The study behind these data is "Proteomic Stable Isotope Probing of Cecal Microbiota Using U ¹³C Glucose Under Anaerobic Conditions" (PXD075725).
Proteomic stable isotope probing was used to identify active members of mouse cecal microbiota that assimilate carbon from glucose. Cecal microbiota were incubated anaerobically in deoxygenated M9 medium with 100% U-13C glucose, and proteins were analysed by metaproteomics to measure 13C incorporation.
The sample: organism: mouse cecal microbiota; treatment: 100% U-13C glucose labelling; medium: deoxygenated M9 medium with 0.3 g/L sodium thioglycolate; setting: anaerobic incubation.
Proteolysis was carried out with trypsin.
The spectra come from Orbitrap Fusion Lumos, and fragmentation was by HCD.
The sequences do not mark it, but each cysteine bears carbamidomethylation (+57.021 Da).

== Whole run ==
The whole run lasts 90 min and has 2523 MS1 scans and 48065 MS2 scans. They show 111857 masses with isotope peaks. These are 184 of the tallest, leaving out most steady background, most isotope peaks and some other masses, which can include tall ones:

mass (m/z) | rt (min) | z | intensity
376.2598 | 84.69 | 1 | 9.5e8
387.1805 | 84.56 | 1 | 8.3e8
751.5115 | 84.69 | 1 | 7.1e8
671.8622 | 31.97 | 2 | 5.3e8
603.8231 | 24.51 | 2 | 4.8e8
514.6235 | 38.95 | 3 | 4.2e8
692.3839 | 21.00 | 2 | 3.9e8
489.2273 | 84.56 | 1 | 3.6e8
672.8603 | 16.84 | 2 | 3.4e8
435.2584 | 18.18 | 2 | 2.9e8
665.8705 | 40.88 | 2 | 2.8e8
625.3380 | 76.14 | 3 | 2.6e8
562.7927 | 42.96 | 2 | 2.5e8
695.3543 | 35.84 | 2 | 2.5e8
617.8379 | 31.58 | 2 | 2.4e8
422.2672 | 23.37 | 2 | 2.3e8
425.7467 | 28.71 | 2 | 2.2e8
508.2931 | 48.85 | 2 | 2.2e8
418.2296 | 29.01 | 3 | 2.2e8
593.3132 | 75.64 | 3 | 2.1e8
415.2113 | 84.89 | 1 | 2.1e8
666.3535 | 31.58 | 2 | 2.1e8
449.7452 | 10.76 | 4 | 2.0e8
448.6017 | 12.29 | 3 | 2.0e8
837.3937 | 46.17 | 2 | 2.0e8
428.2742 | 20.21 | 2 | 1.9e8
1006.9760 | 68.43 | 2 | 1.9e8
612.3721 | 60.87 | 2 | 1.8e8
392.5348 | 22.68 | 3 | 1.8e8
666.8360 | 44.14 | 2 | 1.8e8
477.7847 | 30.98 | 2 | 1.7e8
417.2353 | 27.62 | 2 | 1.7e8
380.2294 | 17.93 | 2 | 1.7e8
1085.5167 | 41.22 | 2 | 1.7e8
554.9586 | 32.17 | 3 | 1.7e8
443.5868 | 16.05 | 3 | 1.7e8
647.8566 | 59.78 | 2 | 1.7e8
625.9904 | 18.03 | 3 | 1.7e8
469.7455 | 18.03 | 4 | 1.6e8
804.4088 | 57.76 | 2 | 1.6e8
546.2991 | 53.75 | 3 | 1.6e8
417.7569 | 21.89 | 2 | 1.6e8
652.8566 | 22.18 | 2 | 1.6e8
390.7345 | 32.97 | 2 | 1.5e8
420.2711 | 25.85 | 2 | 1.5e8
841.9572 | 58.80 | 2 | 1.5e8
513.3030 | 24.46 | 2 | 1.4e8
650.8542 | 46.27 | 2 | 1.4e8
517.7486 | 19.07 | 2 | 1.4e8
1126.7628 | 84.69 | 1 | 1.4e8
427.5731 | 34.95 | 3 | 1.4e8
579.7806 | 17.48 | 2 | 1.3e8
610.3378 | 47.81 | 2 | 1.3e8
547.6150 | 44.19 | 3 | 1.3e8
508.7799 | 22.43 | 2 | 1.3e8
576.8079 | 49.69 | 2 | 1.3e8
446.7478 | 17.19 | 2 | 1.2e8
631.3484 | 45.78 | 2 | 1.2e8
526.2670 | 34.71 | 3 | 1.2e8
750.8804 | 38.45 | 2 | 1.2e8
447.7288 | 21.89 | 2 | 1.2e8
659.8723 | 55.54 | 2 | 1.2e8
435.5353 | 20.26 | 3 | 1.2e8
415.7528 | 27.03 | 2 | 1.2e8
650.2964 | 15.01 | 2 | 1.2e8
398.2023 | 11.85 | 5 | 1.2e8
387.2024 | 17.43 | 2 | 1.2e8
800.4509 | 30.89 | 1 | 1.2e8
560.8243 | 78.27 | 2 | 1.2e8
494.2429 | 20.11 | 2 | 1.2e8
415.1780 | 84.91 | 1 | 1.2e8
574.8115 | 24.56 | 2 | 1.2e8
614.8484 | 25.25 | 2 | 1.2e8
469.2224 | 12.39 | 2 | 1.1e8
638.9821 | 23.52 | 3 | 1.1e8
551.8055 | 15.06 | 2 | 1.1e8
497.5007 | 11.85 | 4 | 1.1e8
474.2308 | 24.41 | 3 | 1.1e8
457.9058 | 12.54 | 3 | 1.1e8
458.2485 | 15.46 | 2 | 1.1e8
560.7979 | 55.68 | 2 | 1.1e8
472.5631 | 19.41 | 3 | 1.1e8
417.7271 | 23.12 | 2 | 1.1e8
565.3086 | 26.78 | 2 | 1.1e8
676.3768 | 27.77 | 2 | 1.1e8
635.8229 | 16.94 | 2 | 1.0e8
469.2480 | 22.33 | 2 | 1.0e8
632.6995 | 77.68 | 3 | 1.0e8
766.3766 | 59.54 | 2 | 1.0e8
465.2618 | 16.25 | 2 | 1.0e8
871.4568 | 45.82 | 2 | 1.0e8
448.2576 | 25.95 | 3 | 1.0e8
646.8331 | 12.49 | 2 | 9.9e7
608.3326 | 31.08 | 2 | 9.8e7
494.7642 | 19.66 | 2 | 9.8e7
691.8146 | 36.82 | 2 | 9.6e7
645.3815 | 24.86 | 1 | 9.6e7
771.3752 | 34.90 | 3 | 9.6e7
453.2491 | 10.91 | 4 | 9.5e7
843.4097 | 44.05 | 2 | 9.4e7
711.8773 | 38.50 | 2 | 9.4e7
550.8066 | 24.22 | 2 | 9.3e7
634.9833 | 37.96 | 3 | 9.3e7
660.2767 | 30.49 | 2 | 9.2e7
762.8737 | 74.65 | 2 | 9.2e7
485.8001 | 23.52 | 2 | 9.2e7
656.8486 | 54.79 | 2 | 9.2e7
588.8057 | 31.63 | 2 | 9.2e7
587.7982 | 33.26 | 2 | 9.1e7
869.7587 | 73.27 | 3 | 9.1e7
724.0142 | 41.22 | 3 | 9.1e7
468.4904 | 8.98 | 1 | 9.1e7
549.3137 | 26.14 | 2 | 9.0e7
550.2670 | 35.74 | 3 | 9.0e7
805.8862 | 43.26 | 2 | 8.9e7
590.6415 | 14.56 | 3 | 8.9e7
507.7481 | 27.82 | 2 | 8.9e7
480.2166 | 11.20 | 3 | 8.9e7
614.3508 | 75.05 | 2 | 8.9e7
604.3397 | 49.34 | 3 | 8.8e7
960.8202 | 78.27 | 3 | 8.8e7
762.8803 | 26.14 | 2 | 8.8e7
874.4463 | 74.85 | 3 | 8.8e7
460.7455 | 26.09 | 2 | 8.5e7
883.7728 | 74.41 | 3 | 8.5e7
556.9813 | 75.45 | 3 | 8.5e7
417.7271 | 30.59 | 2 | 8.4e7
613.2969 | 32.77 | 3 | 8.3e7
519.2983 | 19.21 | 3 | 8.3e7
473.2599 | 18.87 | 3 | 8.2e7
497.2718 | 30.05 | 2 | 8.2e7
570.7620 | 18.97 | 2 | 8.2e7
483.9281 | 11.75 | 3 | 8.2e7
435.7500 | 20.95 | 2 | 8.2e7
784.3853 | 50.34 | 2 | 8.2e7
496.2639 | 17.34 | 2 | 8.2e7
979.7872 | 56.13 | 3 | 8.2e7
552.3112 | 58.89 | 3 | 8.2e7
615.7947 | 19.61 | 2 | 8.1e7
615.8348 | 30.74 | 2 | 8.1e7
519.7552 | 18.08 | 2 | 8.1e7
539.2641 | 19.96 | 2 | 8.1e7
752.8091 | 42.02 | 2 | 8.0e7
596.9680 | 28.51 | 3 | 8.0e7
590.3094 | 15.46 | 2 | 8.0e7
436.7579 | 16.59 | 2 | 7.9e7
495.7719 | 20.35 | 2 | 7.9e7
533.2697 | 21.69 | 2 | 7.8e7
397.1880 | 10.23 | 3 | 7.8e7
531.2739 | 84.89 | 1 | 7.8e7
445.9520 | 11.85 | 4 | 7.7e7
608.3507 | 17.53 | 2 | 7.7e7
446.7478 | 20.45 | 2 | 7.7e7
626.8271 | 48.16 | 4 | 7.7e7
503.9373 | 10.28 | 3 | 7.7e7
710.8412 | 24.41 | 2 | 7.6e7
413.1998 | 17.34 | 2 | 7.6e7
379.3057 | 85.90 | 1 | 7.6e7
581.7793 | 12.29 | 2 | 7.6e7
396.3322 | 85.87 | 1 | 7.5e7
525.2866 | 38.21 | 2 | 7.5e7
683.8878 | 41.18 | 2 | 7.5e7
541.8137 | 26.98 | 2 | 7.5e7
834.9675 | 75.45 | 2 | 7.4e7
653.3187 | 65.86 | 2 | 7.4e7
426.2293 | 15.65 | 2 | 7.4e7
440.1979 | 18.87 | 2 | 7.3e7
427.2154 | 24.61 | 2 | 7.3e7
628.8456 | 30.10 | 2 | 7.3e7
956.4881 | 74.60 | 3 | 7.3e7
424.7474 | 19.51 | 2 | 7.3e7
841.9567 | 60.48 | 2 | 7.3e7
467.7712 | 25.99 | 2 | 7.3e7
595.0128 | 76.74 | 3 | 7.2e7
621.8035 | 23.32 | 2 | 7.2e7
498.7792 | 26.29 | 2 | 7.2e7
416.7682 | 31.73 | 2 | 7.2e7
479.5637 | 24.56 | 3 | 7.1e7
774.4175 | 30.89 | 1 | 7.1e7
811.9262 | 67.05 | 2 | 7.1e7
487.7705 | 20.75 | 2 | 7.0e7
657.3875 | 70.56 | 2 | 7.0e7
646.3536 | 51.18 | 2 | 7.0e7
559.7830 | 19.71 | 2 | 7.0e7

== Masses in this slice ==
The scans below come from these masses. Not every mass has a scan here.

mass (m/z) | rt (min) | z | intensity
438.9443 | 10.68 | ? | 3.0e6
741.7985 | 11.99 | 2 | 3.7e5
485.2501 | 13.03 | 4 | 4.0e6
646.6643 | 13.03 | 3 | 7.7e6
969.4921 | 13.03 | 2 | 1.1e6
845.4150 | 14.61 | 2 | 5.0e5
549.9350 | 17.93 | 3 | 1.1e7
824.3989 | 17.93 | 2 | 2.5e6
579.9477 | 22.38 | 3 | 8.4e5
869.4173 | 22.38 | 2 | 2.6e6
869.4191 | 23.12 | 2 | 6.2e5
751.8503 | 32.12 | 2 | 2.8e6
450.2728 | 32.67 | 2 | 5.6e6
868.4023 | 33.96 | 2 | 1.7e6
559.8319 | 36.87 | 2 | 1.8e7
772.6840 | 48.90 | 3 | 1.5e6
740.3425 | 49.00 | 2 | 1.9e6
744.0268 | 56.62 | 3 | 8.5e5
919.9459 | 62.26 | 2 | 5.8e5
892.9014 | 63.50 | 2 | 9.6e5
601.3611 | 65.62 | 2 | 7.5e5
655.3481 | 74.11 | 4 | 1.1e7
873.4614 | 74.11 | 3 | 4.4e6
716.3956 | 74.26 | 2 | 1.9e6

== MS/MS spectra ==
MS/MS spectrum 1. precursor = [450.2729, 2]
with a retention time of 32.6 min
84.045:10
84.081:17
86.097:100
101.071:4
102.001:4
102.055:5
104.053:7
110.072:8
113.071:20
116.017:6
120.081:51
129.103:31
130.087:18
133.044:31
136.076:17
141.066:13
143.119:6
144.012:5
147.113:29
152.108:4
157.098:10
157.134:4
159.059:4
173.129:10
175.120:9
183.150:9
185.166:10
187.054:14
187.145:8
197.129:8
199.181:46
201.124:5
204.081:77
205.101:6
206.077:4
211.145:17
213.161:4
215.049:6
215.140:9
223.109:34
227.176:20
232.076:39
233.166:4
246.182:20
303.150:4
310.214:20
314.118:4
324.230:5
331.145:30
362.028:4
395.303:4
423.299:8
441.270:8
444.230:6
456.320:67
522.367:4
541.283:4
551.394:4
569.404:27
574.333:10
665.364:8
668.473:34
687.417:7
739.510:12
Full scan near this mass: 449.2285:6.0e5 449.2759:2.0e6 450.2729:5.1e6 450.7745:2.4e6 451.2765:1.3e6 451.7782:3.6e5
Candidates, best first: {"CAVLPLVK": 0.99}
Identified fragments: K-NH3 immonium (84.08); L/I immonium (86.10); y1-H2O (129.10); y1-NH3 (130.09); a1 (133.04); y1 (147.11); internal LP-CO (183.15); internal VL-CO (185.17); a2 (204.08); internal LP (211.15); internal VL (213.16); b2 (232.08); y2 (246.18); a3 (303.15); internal VLP (310.21); internal LPL (324.23); b3 (331.15); internal VLPL (423.30); precursor-H2O(2+) (441.27); b4 (444.23); y4 (456.32); b5 (541.28); y5 (569.40); y6 (668.47); y7 (739.51)

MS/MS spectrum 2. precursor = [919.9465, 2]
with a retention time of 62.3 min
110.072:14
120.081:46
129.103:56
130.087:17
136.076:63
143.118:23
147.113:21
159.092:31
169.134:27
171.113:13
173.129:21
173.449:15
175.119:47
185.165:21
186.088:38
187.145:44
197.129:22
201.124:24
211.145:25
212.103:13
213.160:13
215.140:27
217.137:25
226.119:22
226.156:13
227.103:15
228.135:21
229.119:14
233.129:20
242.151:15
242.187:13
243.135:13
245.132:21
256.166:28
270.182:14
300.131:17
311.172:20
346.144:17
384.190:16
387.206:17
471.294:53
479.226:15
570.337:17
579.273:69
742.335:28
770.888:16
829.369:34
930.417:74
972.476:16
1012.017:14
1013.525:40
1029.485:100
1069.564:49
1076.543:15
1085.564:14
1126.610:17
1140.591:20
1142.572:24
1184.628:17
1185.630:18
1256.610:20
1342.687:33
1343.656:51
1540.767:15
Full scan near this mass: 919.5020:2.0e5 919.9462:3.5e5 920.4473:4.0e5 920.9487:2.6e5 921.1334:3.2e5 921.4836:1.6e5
Candidates, best first: {"ANNPVSNIVTSYPFCR": 0.99}
Identified fragments: F immonium (120.08); Y immonium (136.08); y1 (175.12); b2 (186.09); b3 (300.13); internal NPV (311.17); b5-NH3 (479.23); y4 (579.27); y5 (742.34); y6 (829.37); y7 (930.42); y8 (1029.49); y9 (1142.57); y10 (1256.61); y11 (1343.66)

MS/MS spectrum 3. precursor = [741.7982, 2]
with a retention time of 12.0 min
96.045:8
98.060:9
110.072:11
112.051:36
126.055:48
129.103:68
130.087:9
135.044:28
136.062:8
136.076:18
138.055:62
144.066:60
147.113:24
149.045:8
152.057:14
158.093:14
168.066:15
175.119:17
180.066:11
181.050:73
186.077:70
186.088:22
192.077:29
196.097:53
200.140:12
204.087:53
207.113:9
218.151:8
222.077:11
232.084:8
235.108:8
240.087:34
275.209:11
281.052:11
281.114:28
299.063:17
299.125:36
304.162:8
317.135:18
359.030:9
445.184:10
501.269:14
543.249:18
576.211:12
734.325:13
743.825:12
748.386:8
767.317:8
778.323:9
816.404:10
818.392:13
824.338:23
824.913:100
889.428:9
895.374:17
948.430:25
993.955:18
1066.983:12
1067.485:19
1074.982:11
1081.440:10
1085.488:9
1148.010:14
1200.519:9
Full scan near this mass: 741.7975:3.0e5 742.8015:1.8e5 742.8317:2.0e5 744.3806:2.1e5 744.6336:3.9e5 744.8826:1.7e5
Candidates, best first: {"ANSEGEAGPCDYGR": 0.90}
Identified fragments: Y immonium (136.08); a2 (158.09); y1 (175.12); b2 (186.09); y6 (767.32); y7 (824.34); y8 (895.37); y10 (1081.44)

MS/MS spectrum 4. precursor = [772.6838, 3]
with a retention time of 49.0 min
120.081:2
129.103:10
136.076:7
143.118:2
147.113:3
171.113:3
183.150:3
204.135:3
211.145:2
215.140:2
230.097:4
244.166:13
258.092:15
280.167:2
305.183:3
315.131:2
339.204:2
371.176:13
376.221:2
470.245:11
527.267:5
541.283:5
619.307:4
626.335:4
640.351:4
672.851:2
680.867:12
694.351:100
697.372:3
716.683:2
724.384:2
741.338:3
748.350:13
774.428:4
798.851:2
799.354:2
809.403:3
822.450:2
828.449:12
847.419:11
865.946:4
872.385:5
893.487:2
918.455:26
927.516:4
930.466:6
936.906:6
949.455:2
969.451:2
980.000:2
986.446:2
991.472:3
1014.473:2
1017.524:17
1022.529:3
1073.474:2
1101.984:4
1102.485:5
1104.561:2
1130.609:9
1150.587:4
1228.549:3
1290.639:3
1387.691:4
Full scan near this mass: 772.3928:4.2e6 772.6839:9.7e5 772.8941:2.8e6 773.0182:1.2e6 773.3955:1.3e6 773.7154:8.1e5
Candidates, best first: {"IGSSVEFDWCSVNAAETCRK": 0.90}
Identified fragments: F immonium (120.08); y1-H2O (129.10); a2 (143.12); y1 (147.11); b2 (171.11); y12(2+) (741.34); y13(2+) (798.85); y13(2+)+i (799.35); y14(2+) (872.39); y15(2+) (936.91); y8 (949.46); y16(2+) (986.45); y18(2+) (1073.47); y19(2+) (1101.98); y19(2+)+i (1102.49)
Likely co-fragmented peptide: GVPCLVAVEQDATGK/2 at m/z 772.39, with y2 (204.14); y3 (305.18); y4 (376.22); b5 (527.27); y6 (619.31); b6 (626.34); b7 (697.37); y7 (748.35); y8 (847.42); y9 (918.46); y10 (1017.52); y11 (1130.61); y12 (1290.64); y13 (1387.69)

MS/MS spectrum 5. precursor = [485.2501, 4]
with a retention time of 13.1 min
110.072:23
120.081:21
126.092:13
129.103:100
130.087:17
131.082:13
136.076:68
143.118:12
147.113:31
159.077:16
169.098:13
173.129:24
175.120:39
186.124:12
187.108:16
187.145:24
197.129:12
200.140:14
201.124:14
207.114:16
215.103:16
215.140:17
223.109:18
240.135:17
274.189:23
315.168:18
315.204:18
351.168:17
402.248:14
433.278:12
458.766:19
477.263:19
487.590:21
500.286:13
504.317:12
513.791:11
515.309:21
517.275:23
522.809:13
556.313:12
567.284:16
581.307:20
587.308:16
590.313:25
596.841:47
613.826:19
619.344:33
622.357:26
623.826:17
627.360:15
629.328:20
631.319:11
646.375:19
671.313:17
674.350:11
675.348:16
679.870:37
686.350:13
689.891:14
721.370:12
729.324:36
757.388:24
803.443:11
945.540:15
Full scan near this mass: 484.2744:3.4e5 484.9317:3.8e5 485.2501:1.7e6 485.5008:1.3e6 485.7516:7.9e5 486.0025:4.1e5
Candidates, best first: {"KIGADAIAHGSTGAGNDQVR": 0.90}
Identified fragments: H immonium (110.07); y1 (175.12); y2 (274.19); y3 (402.25); y4 (517.28); b6 (556.31); b13-H2O(2+) (581.31); b13(2+) (590.31); y5 (631.32); y6-NH3 (671.31)

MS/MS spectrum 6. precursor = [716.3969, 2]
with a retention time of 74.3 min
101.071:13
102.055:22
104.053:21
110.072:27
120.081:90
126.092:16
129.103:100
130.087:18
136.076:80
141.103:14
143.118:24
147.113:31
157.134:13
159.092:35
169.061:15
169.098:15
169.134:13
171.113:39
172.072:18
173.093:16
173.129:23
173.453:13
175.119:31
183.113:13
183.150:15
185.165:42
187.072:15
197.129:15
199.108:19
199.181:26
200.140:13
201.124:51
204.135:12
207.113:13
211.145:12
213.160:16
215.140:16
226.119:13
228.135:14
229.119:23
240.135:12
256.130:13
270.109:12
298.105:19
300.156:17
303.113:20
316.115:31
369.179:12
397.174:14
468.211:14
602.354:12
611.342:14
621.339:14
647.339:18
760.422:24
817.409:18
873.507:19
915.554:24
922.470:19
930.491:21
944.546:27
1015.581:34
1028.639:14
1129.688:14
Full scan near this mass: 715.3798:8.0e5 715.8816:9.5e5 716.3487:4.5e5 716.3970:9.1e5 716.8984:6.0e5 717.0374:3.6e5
Candidates, best first: {"NGMTLSLLLDQVK": 0.90}
Identified fragments: Q immonium (101.07); M immonium (104.05); y1-H2O (129.10); y1-NH3 (130.09); y1 (147.11); b2 (172.07); b3 (303.11); y5 (602.35); y8 (915.55); y9 (1028.64); y10 (1129.69)

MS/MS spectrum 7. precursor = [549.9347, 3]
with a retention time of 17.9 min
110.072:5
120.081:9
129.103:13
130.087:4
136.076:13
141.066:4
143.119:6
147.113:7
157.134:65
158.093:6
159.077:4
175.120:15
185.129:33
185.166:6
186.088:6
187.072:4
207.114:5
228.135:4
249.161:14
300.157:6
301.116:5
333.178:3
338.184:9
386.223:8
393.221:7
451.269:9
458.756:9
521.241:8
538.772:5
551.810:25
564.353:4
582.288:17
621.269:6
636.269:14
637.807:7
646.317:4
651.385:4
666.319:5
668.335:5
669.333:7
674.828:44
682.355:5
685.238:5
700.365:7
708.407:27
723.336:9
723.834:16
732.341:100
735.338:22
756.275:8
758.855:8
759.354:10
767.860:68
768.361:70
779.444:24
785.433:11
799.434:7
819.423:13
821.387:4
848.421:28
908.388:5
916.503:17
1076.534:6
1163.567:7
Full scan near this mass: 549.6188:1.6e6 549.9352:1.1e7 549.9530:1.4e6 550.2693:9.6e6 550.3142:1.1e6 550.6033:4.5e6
Candidates, best first: {"LADGQSCHAGSIIYR": 0.99}
Identified fragments: H immonium (110.07); Y immonium (136.08); a2 (157.13); y1-NH3 (158.09); internal AD-CO (159.08); y1 (175.12); b2 (185.13); internal GQ (186.09); internal AD (187.07); b3 (300.16); internal DGQ (301.12); y2 (338.18); y3 (451.27); y8(2+) (458.76); y9(2+) (538.77); y4 (564.35); y10(2+) (582.29); y11-NH3(2+) (637.81); y11(2+) (646.32); y5 (651.39); y12-NH3(2+) (666.32); y12(2+) (674.83); y6 (708.41); y13-H2O(2+) (723.34); y13-NH3(2+) (723.83); y13(2+) (732.34); y14-H2O(2+) (758.86); y14-NH3(2+) (759.35); y14(2+) (767.86); y14(2+)+i (768.36); y7 (779.44); y8 (916.50); y9 (1076.53); y10 (1163.57)
Likely co-fragmented peptide: VQKENTVIVDGMGEK/3 at m/z 549.62, with y1 (147.11); b2 (228.14); y3 (333.18); y5 (521.24); y6 (636.27); b6 (700.37); y7 (735.34); b7 (799.43); y8 (848.42)

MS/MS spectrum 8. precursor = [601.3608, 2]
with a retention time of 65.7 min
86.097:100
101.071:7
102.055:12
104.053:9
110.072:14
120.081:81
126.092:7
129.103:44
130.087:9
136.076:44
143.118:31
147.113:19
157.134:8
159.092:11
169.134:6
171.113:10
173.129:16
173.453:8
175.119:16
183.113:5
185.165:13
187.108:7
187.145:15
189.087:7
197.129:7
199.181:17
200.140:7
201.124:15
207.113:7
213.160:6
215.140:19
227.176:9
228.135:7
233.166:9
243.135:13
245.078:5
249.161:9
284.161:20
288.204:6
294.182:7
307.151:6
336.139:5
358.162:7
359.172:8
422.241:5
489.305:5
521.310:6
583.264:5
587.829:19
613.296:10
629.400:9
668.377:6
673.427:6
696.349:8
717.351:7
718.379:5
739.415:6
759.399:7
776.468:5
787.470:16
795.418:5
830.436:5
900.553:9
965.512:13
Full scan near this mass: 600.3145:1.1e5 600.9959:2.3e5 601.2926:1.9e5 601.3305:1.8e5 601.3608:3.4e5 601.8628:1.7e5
Candidates, best first: {"TSLLLELKER": 0.70}
Identified fragments: L/I immonium (86.10); E immonium (102.06); y1 (175.12); b2 (189.09); b3-H2O (284.16); y6 (787.47); y7 (900.55)

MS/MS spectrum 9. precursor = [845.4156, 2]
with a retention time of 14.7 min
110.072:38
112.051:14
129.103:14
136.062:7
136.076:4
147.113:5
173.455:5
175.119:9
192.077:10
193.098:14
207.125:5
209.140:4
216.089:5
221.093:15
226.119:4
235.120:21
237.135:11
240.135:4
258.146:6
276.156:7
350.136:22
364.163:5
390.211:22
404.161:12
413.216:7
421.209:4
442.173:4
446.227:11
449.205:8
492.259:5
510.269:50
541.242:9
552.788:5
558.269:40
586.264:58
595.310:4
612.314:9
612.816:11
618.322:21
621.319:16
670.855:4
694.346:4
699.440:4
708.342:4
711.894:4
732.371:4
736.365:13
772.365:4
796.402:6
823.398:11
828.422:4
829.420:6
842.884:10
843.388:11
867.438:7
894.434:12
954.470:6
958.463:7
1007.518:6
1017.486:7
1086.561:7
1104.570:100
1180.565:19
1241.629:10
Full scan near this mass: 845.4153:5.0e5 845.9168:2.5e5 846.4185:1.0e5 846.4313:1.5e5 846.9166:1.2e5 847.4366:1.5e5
Candidates, best first: {"GYEVHPIASPEPHEK": 0.99}
Identified fragments: H immonium (110.07); y1-H2O (129.10); Y immonium (136.08); y1 (147.11); a2 (193.10); internal HP-CO (207.13); internal VH-CO (209.14); b2 (221.09); internal HP (235.12); internal VH (237.14); y2-H2O (258.15); y2 (276.16); b3 (350.14); internal EPH (364.16); y3 (413.22); a4 (421.21); b4 (449.21); y4-H2O (492.26); y4 (510.27); y10(2+) (552.79); a5 (558.27); b5 (586.26); internal PIASPE (595.31); y11-H2O(2+) (612.31); y11-H2O(2+)+i (612.82); y11(2+) (621.32); y12(2+) (670.86); y6 (736.37); b14(2+) (772.37); b7 (796.40); y7 (823.40); b8 (867.44); y8 (894.43); b9 (954.47); y9 (1007.52); y10-H2O (1086.56); y10 (1104.57); b11 (1180.57); y11 (1241.63)

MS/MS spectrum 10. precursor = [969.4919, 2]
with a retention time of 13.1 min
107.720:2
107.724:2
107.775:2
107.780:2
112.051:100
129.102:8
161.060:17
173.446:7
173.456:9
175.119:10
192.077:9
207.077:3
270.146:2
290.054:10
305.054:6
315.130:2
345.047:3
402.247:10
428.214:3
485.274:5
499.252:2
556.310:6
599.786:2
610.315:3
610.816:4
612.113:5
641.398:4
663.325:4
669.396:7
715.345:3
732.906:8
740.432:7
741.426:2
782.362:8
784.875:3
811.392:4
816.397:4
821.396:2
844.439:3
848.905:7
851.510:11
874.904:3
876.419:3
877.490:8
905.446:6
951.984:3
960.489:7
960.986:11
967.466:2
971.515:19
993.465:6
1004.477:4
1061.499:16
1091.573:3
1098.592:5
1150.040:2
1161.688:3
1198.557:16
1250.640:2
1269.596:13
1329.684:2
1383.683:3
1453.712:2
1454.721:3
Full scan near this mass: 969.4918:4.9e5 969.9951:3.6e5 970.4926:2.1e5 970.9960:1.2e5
The same neutral mass as scan 5, at another charge and at about the same time. The peaks in common include that scan's b6, y1 and y3.
Candidates, best first: {"KIGADAIAHGSTGAGNDQVR": 0.99}
Identified fragments: y1 (175.12); internal GADA (315.13); y3 (402.25); b5 (485.27); b6 (556.31); y12(2+) (599.79); a7 (641.40); b7 (669.40); b8 (740.43); y16(2+) (784.88); y17-H2O(2+) (811.39); y8 (816.40); y18(2+) (848.91); b9 (877.49); y19(2+) (905.45); precursor-H2O(2+) (960.49); precursor-NH3(2+) (960.99); y10 (1004.48); y11 (1061.50); y12 (1198.56); b14 (1250.64); y13 (1269.60); y15 (1453.71); y15+i (1454.72)

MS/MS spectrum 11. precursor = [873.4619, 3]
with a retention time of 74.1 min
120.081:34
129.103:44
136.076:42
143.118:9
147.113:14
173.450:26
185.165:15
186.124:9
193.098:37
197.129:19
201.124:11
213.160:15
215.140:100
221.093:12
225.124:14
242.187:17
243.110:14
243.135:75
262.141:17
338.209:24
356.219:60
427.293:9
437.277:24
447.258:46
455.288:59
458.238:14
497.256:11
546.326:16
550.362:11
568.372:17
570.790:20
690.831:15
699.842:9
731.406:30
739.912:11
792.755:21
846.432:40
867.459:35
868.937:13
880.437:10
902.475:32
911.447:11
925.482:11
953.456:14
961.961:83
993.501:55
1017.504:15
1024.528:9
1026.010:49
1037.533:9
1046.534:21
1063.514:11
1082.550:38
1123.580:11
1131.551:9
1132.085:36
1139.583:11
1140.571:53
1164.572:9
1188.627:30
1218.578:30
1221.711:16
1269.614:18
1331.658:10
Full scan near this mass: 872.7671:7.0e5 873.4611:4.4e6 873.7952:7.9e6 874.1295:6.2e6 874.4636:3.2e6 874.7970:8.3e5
Candidates, best first: {"EIIVLKPAELDQEFFDNAVGKDK": 0.99}
Identified fragments: F immonium (120.08); y1-H2O (129.10); y1 (147.11); internal IV-CO (185.17); internal GK (186.12); internal IV (213.16); a2 (215.14); b2-H2O (225.12); internal LK (242.19); b2 (243.14); y2 (262.14); b3-H2O (338.21); b3 (356.22); a4 (427.29); b4-H2O (437.28); y4 (447.26); b4 (455.29); y9(2+) (497.26); y5 (546.33); b5-H2O (550.36); b5 (568.37); y10(2+) (570.79); y12-NH3(2+) (690.83); y7 (731.41); b13(2+) (739.91); y21(3+) (792.76); y8 (846.43); precursor-H2O(3+) (867.46); y17-NH3(2+) (953.46); y17(2+) (961.96); y9 (993.50); y18-NH3(2+) (1017.50); y18(2+) (1026.01); y19(2+) (1082.55); y20-NH3(2+) (1123.58); y20(2+) (1132.09); y10 (1140.57); y21(2+) (1188.63); b11 (1221.71); y11 (1269.61)

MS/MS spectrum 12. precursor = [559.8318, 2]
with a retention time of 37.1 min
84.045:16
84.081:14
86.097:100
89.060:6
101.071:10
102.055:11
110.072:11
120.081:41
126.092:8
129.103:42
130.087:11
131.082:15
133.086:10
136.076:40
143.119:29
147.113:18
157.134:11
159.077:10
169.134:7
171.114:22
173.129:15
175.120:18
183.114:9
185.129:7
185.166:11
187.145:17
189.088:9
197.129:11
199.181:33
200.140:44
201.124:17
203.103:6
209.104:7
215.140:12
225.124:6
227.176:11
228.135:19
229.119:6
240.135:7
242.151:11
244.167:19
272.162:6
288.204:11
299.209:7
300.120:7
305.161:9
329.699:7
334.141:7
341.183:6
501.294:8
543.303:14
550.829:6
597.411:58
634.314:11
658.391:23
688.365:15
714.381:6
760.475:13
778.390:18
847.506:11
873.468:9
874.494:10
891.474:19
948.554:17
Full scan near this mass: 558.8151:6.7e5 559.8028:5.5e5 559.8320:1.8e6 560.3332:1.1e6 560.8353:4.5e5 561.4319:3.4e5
Candidates, best first: {"VATSYPVILR": 0.99}
Identified fragments: L/I immonium (86.10); Y immonium (136.08); a2 (143.12); b2 (171.11); y1 (175.12); a3 (244.17); b3 (272.16); y2 (288.20); y5(2+) (299.21); b4-H2O (341.18); y9-H2O(2+) (501.29); precursor-H2O(2+) (550.83); y5 (597.41); y6 (760.48); y7 (847.51); y8 (948.55)

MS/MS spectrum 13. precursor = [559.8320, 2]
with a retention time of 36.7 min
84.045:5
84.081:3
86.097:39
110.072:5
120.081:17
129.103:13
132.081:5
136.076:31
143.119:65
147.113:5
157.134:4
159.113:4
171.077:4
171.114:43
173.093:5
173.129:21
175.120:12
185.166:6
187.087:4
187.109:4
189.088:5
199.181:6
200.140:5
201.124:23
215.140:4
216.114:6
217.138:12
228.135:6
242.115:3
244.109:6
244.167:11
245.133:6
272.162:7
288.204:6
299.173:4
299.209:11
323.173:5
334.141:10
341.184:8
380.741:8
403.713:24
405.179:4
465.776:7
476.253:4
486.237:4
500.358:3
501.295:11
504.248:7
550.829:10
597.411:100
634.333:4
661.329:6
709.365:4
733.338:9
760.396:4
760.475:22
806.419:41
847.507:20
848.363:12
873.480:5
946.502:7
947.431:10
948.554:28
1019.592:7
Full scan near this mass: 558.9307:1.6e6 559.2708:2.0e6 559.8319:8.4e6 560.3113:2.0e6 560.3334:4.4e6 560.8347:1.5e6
The same precursor as scan 12 and at about the same time. The peaks in common include scan 12's b3, y1, y2, y5, y5(2+), y6, y7 and y8.
Candidates, best first: {"VATSYPVILR": 0.99}
Identified fragments: L/I immonium (86.10); Y immonium (136.08); a2 (143.12); internal TS-H2O (171.08); b2 (171.11); internal AT (173.09); y1 (175.12); internal TS (189.09); a3 (244.17); b3 (272.16); y2 (288.20); y5(2+) (299.21); b4-H2O (341.18); y6(2+) (380.74); y8-H2O(2+) (465.78); y4 (500.36); y9-H2O(2+) (501.30); b5-H2O (504.25); precursor-H2O(2+) (550.83); y5 (597.41); y6 (760.48); y7 (847.51); y8 (948.55); y9 (1019.59)

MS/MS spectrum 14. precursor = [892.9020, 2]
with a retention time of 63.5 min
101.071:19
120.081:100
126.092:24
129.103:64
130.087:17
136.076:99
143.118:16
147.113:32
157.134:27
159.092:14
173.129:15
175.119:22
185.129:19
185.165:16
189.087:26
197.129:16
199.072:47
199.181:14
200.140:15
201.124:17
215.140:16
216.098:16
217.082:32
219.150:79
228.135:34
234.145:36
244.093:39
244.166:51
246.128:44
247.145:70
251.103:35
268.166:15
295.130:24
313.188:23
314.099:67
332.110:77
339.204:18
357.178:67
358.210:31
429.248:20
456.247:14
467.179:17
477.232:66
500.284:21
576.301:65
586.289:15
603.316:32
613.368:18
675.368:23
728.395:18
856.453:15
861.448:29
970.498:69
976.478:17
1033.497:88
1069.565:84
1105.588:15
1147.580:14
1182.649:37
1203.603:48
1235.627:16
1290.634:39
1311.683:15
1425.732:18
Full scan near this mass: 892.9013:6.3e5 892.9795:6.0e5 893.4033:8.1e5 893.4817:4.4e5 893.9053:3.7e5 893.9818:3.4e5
Candidates, best first: {"DTDYSGLGDWVVNESK": 0.99}
Identified fragments: y1-H2O (129.10); y1-NH3 (130.09); Y immonium (136.08); y1 (147.11); W immonium (159.09); a2 (189.09); b2-H2O (199.07); b2 (217.08); internal GLG (228.14); y2 (234.15); internal VVN (313.19); b3-H2O (314.10); b3 (332.11); internal TDYS (467.18); y4 (477.23); y5 (576.30); y6 (675.37); y7 (861.45); y8 (976.48); y9 (1033.50); y11 (1203.60); y12 (1290.63)

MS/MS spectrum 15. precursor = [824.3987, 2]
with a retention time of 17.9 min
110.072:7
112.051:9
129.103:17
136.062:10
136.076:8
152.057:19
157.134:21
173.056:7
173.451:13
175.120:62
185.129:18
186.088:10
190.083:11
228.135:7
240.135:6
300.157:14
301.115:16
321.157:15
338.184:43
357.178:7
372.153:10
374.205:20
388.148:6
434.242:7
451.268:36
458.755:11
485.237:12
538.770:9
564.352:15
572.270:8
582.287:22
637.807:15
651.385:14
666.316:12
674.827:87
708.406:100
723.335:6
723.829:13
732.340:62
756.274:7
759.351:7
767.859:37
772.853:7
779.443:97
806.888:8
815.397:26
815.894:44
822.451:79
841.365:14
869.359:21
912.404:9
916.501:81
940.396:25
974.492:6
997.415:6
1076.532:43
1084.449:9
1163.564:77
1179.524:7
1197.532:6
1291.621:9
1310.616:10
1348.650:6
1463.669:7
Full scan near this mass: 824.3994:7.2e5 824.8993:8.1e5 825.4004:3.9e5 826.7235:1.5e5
Same neutral mass as scan 7, at another charge and at about the same time. Shared peaks include that scan's y8(2+), y9, y9(2+), y10, y10(2+), y12(2+), y13(2+) and y14(2+).
Candidates, best first: {"LADGQSCHAGSIIYR": 0.99}
Identified fragments: H immonium (110.07); Y immonium (136.08); a2 (157.13); internal DG (173.06); y1 (175.12); b2 (185.13); internal GQ (186.09); b3 (300.16); internal DGQ (301.12); y2-NH3 (321.16); y2 (338.18); b4 (357.18); internal ADGQ (372.15); internal DGQS (388.15); y3-NH3 (434.24); y3 (451.27); y8(2+) (458.76); b5 (485.24); y9(2+) (538.77); y4 (564.35); b6 (572.27); y10(2+) (582.29); y11-NH3(2+) (637.81); y5 (651.39); y12-NH3(2+) (666.32); y12(2+) (674.83); y6 (708.41); y13-H2O(2+) (723.34); y13-NH3(2+) (723.83); y13(2+) (732.34); y14-NH3(2+) (759.35); y14(2+) (767.86); y7 (779.44); precursor-H2O(2+) (815.40); precursor-NH3(2+) (815.89); a8 (841.37); b8 (869.36); a9 (912.40); y8 (916.50); b9 (940.40); b10 (997.42); y9 (1076.53); b11 (1084.45); y10 (1163.56); b12-H2O (1179.52); b12 (1197.53); y11 (1291.62); b13 (1310.62); y12 (1348.65); y13 (1463.67)

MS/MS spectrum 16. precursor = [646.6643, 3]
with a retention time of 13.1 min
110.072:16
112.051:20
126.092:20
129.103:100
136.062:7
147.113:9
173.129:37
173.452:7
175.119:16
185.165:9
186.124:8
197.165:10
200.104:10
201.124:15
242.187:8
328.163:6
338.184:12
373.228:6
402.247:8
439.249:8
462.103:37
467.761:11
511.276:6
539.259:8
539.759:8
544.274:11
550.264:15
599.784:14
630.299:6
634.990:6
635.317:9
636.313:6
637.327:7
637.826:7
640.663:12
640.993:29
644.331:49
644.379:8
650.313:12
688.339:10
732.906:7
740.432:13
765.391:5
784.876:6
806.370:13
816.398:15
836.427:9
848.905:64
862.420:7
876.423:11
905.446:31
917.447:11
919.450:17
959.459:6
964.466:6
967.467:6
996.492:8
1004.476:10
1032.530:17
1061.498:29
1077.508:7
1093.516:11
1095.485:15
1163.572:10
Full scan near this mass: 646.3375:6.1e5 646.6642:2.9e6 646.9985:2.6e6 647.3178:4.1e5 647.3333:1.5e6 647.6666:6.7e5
The same neutral mass as scan 10, in a different charge state and at about the same time. The peaks in common include scan 10's y3, y8, y10, y11, y12(2+), y16(2+), y18(2+) and y19(2+).
Candidates, best first: {"KIGADAIAHGSTGAGNDQVR": 0.99}
Identified fragments: H immonium (110.07); y1 (175.12); b2 (242.19); y3 (402.25); b9(2+) (439.25); b10(2+) (467.76); b11(2+) (511.28); y12(2+) (599.78); precursor-H2O(3+) (640.66); precursor-NH3(3+) (640.99); y6 (688.34); b8 (740.43); y16(2+) (784.88); y8 (816.40); y18(2+) (848.91); y19(2+) (905.45); y9 (917.45); y10 (1004.48); y11 (1061.50)

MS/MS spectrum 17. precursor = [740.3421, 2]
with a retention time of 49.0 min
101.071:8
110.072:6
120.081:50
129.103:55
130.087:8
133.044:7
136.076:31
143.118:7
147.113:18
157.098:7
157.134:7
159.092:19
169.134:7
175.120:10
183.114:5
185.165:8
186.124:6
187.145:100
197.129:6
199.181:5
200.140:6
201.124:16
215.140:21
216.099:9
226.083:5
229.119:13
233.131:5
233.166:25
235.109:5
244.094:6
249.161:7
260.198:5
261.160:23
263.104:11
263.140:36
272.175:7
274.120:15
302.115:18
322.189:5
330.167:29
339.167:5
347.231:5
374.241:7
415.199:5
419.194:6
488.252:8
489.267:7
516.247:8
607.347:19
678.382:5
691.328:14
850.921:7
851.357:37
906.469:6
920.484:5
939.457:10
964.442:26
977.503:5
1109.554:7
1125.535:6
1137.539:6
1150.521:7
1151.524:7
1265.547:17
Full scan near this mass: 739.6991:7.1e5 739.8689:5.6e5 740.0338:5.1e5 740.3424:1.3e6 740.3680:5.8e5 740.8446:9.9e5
Candidates, best first: {"TIDWICSDDNLK": 0.99}
Identified fragments: y1-H2O (129.10); y1-NH3 (130.09); C(cam) immonium (133.04); y1 (147.11); W immonium (159.09); a2 (187.15); b2-H2O (197.13); b2 (215.14); y2 (260.20); b3 (330.17); y3 (374.24); internal IDW (415.20); a4 (488.25); y4 (489.27); b4 (516.25); y6 (691.33); y7 (851.36); y8 (964.44); y9 (1150.52); y9+i (1151.52); y10 (1265.55)

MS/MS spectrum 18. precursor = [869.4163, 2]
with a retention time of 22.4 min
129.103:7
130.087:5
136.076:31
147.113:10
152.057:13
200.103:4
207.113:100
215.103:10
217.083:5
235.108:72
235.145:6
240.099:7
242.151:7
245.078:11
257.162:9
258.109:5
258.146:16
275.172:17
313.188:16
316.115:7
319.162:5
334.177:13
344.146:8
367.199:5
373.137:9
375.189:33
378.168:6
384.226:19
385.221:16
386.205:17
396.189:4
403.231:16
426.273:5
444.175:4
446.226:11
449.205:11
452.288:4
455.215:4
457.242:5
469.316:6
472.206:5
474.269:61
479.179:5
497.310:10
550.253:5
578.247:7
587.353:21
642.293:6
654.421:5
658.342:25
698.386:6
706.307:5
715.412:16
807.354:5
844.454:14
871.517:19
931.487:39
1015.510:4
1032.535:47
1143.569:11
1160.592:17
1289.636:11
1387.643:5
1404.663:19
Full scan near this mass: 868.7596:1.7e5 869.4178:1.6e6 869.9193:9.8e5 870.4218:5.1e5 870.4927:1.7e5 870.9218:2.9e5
Candidates, best first: {"AYVDEQTSEQIAQQK": 0.99}
Identified fragments: y1-H2O (129.10); y1-NH3 (130.09); Y immonium (136.08); y1 (147.11); internal AQ (200.10); a2 (207.11); internal VD (215.10); internal SE (217.08); b2 (235.11); internal EQ-H2O (240.10); internal QI (242.15); internal DE (245.08); y2-H2O (257.16); internal EQ (258.11); y2-NH3 (258.15); y2 (275.17); internal QIA (313.19); b3 (334.18); internal VDE (344.15); internal DEQ (373.14); internal YVD (378.17); y3-H2O (385.22); y3-NH3 (386.21); y3 (403.23); b4 (449.21); y4-NH3 (457.24); internal VDEQ (472.21); y4 (474.27); a5 (550.25); b5 (578.25); y5 (587.35); y6-NH3 (698.39); b6 (706.31); y6 (715.41); b7 (807.35); y7 (844.45); y8 (931.49); y9-NH3 (1015.51); y9 (1032.54); y10-NH3 (1143.57); y10 (1160.59); y11 (1289.64); y12-NH3 (1387.64); y12 (1404.66)

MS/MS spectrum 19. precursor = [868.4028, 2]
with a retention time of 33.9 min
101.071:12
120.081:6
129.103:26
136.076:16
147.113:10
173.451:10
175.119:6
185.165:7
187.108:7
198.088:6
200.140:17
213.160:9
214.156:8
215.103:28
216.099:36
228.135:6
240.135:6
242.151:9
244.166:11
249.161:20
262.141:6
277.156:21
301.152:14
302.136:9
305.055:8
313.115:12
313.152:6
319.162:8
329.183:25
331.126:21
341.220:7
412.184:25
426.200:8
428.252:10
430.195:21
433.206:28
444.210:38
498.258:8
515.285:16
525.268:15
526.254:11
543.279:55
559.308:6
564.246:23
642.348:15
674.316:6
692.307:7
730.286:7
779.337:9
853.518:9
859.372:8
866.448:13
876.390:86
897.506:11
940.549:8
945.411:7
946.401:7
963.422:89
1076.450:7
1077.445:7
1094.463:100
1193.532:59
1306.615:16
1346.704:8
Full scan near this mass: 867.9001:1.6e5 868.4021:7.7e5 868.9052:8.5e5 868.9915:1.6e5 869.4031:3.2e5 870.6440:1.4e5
Candidates, best first: {"VDSQLVMSPSQMGNDK": 0.99}
Identified fragments: Q immonium (101.07); y1-H2O (129.10); y1 (147.11); internal LV-CO (185.17); a2 (187.11); internal SQ-H2O (198.09); internal LV (213.16); internal QL-CO (214.16); b2 (215.10); internal SQ (216.10); internal QL (242.15); y2 (262.14); b3 (302.14); internal DSQ-H2O (313.12); internal PSQ (313.15); internal SQL (329.18); internal DSQ (331.13); internal QLV (341.22); b4-H2O (412.18); internal SQLV (428.25); b4 (430.20); y4 (433.21); internal DSQL (444.21); a5 (515.29); b5-H2O (525.27); b5-NH3 (526.25); b5 (543.28); y5 (564.25); b6 (642.35); y6 (692.31); y7 (779.34); y8-NH3 (859.37); y8 (876.39); y9-H2O (945.41); y9-NH3 (946.40); y9 (963.42); y10-H2O (1076.45); y10-NH3 (1077.45); y10 (1094.46); y11 (1193.53); y12 (1306.62)

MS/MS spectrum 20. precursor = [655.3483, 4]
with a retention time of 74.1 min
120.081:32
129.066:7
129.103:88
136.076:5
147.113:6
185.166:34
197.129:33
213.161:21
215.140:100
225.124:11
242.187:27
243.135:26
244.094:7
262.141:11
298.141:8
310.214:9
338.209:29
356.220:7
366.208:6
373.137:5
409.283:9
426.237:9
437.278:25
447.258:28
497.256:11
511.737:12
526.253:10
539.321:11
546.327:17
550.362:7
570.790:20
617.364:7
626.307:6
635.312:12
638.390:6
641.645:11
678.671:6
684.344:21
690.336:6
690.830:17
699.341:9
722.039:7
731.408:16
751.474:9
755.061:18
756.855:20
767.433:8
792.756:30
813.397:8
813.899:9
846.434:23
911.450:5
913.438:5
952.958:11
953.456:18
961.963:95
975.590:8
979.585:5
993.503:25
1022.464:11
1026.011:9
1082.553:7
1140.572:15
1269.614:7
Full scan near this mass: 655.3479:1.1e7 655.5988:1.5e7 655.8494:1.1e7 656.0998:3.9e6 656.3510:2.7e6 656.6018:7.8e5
The same neutral mass as scan 11, at another charge and at about the same time. The peaks in common include scan 11's y9(2+), y10, y10(2+), y11, y17(2+), y18(2+), y19(2+) and y21(3+).
Candidates, best first: {"EIIVLKPAELDQEFFDNAVGKDK": 0.99}
Identified fragments: F immonium (120.08); y1-H2O (129.10); y1 (147.11); internal IV-CO (185.17); internal IV (213.16); a2 (215.14); b2-H2O (225.12); internal LK (242.19); b2 (243.14); internal DQ (244.09); y2 (262.14); internal PAE (298.14); b3-H2O (338.21); b3 (356.22); y7(2+) (366.21); internal DQE (373.14); internal KPAE (426.24); b4-H2O (437.28); y4 (447.26); y9(2+) (497.26); internal PAELD (526.25); y5 (546.33); b5-H2O (550.36); y10(2+) (570.79); y6 (617.36); y11-H2O(2+) (626.31); y11(2+) (635.31); y17(3+) (641.65); y18(3+) (684.34); y12-H2O(2+) (690.34); y12-NH3(2+) (690.83); y12(2+) (699.34); y19(3+) (722.04); y7 (731.41); y20(3+) (755.06); y13(2+) (756.86); y21(3+) (792.76); y14(2+) (813.40); y14(2+)+i (813.90); y8 (846.43); y16(2+) (913.44); y17-H2O(2+) (952.96); y17-NH3(2+) (953.46); y17(2+) (961.96); b9-H2O (975.59); y9 (993.50); y18(2+) (1026.01); y19(2+) (1082.55); y10 (1140.57); y11 (1269.61)

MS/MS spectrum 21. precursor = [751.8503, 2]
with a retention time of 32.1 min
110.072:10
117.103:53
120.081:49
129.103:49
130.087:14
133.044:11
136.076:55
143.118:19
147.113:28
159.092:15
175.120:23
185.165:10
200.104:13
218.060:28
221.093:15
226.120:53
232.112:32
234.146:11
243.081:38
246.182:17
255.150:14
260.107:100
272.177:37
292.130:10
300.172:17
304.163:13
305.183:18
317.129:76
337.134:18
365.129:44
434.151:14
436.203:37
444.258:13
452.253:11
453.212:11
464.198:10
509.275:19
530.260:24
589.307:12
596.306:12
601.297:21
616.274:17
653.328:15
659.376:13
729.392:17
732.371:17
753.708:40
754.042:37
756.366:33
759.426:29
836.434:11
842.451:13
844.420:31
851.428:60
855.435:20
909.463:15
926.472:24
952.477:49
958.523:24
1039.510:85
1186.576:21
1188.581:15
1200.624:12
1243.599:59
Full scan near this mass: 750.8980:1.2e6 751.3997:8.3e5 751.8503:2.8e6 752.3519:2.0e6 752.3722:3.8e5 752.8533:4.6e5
Candidates, best first: {"VCGFSTTPGSGFGTK": 0.99}
Identified fragments: F immonium (120.08); y1-H2O (129.10); y1-NH3 (130.09); C(cam) immonium (133.04); y1 (147.11); a2 (232.11); b2 (260.11); internal GFS (292.13); y3 (305.18); b3 (317.13); internal CGF (365.13); a4 (436.20); y4 (452.25); b4 (464.20); y5 (509.28); y6 (596.31); y7 (653.33); y8-H2O (732.37); y9 (851.43); y10 (952.48); y11 (1039.51); y12 (1186.58); y13 (1243.60)

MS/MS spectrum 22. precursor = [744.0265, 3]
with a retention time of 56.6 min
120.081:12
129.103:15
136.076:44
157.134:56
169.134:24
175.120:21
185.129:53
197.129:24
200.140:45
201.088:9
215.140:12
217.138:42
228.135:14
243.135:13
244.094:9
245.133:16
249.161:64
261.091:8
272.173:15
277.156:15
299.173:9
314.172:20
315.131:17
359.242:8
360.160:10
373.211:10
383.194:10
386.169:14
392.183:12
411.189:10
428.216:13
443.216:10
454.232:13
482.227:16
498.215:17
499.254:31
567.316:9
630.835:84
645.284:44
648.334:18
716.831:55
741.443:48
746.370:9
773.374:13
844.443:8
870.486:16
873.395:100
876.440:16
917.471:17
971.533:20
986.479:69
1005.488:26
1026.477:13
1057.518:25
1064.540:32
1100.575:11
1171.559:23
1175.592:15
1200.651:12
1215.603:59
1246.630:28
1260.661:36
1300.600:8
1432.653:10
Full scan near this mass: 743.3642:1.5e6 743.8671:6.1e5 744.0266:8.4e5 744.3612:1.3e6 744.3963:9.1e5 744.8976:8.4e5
Candidates, best first: {"LAEELEIPINDEHYYEPR": 0.90}
Identified fragments: Y immonium (136.08); a2 (157.13); y1 (175.12); b2 (185.13); y2 (272.17); b3 (314.17); b4 (443.22); y11(2+) (716.83); y12(2+) (773.37); y11 (1432.65)

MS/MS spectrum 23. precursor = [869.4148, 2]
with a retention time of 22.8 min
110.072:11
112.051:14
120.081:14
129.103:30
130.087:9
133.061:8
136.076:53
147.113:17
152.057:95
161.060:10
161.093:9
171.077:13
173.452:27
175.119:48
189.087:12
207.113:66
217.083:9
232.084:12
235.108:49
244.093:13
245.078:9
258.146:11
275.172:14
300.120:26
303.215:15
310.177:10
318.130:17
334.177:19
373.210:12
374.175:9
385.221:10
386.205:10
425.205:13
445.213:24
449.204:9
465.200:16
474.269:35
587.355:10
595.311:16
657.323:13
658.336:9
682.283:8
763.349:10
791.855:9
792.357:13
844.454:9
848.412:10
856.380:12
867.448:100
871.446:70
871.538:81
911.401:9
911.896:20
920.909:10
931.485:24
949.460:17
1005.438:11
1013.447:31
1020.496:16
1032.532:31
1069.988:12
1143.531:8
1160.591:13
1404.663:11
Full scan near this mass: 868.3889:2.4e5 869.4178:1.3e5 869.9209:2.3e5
The same precursor as scan 18 and at about the same time. The peaks in common include that scan's y2, y4, y5, y7, y8, y9, y10 and y12.
Candidates, best first: {"AYVDEQTSEQIAQQK": 0.99}
Identified fragments: y1-H2O (129.10); y1-NH3 (130.09); Y immonium (136.08); y1 (147.11); a2 (207.11); b2 (235.11); y2-NH3 (258.15); y2 (275.17); internal TSE-H2O (300.12); internal TSE (318.13); b3 (334.18); y3-H2O (385.22); y3-NH3 (386.21); b4 (449.20); y4 (474.27); y5 (587.36); y7 (844.45); y8 (931.49); y9 (1032.53); y10 (1160.59); y12 (1404.66)

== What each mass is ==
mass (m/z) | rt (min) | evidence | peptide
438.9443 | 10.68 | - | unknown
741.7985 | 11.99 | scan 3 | ANSEGEAGPCDYGR
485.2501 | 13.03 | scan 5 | KIGADAIAHGSTGAGNDQVR
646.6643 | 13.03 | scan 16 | KIGADAIAHGSTGAGNDQVR
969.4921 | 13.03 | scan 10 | KIGADAIAHGSTGAGNDQVR
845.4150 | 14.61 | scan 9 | GYEVHPIASPEPHEK
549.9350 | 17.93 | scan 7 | LADGQSCHAGSIIYR
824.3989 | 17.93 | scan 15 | LADGQSCHAGSIIYR
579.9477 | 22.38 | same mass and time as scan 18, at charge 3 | AYVDEQTSEQIAQQK
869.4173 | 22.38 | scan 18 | AYVDEQTSEQIAQQK
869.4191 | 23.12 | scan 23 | AYVDEQTSEQIAQQK
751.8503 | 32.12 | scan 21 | VCGFSTTPGSGFGTK
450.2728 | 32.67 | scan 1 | CAVLPLVK
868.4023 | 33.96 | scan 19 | VDSQLVMSPSQMGNDK
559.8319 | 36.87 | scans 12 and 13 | VATSYPVILR
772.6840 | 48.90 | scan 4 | IGSSVEFDWCSVNAAETCRK
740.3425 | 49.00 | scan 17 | TIDWICSDDNLK
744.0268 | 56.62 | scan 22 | LAEELEIPINDEHYYEPR
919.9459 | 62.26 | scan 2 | ANNPVSNIVTSYPFCR
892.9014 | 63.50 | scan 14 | DTDYSGLGDWVVNESK
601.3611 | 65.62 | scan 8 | TSLLLELKER (uncertain)
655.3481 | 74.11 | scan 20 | EIIVLKPAELDQEFFDNAVGKDK
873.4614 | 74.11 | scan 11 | EIIVLKPAELDQEFFDNAVGKDK
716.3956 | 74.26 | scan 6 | NGMTLSLLLDQVK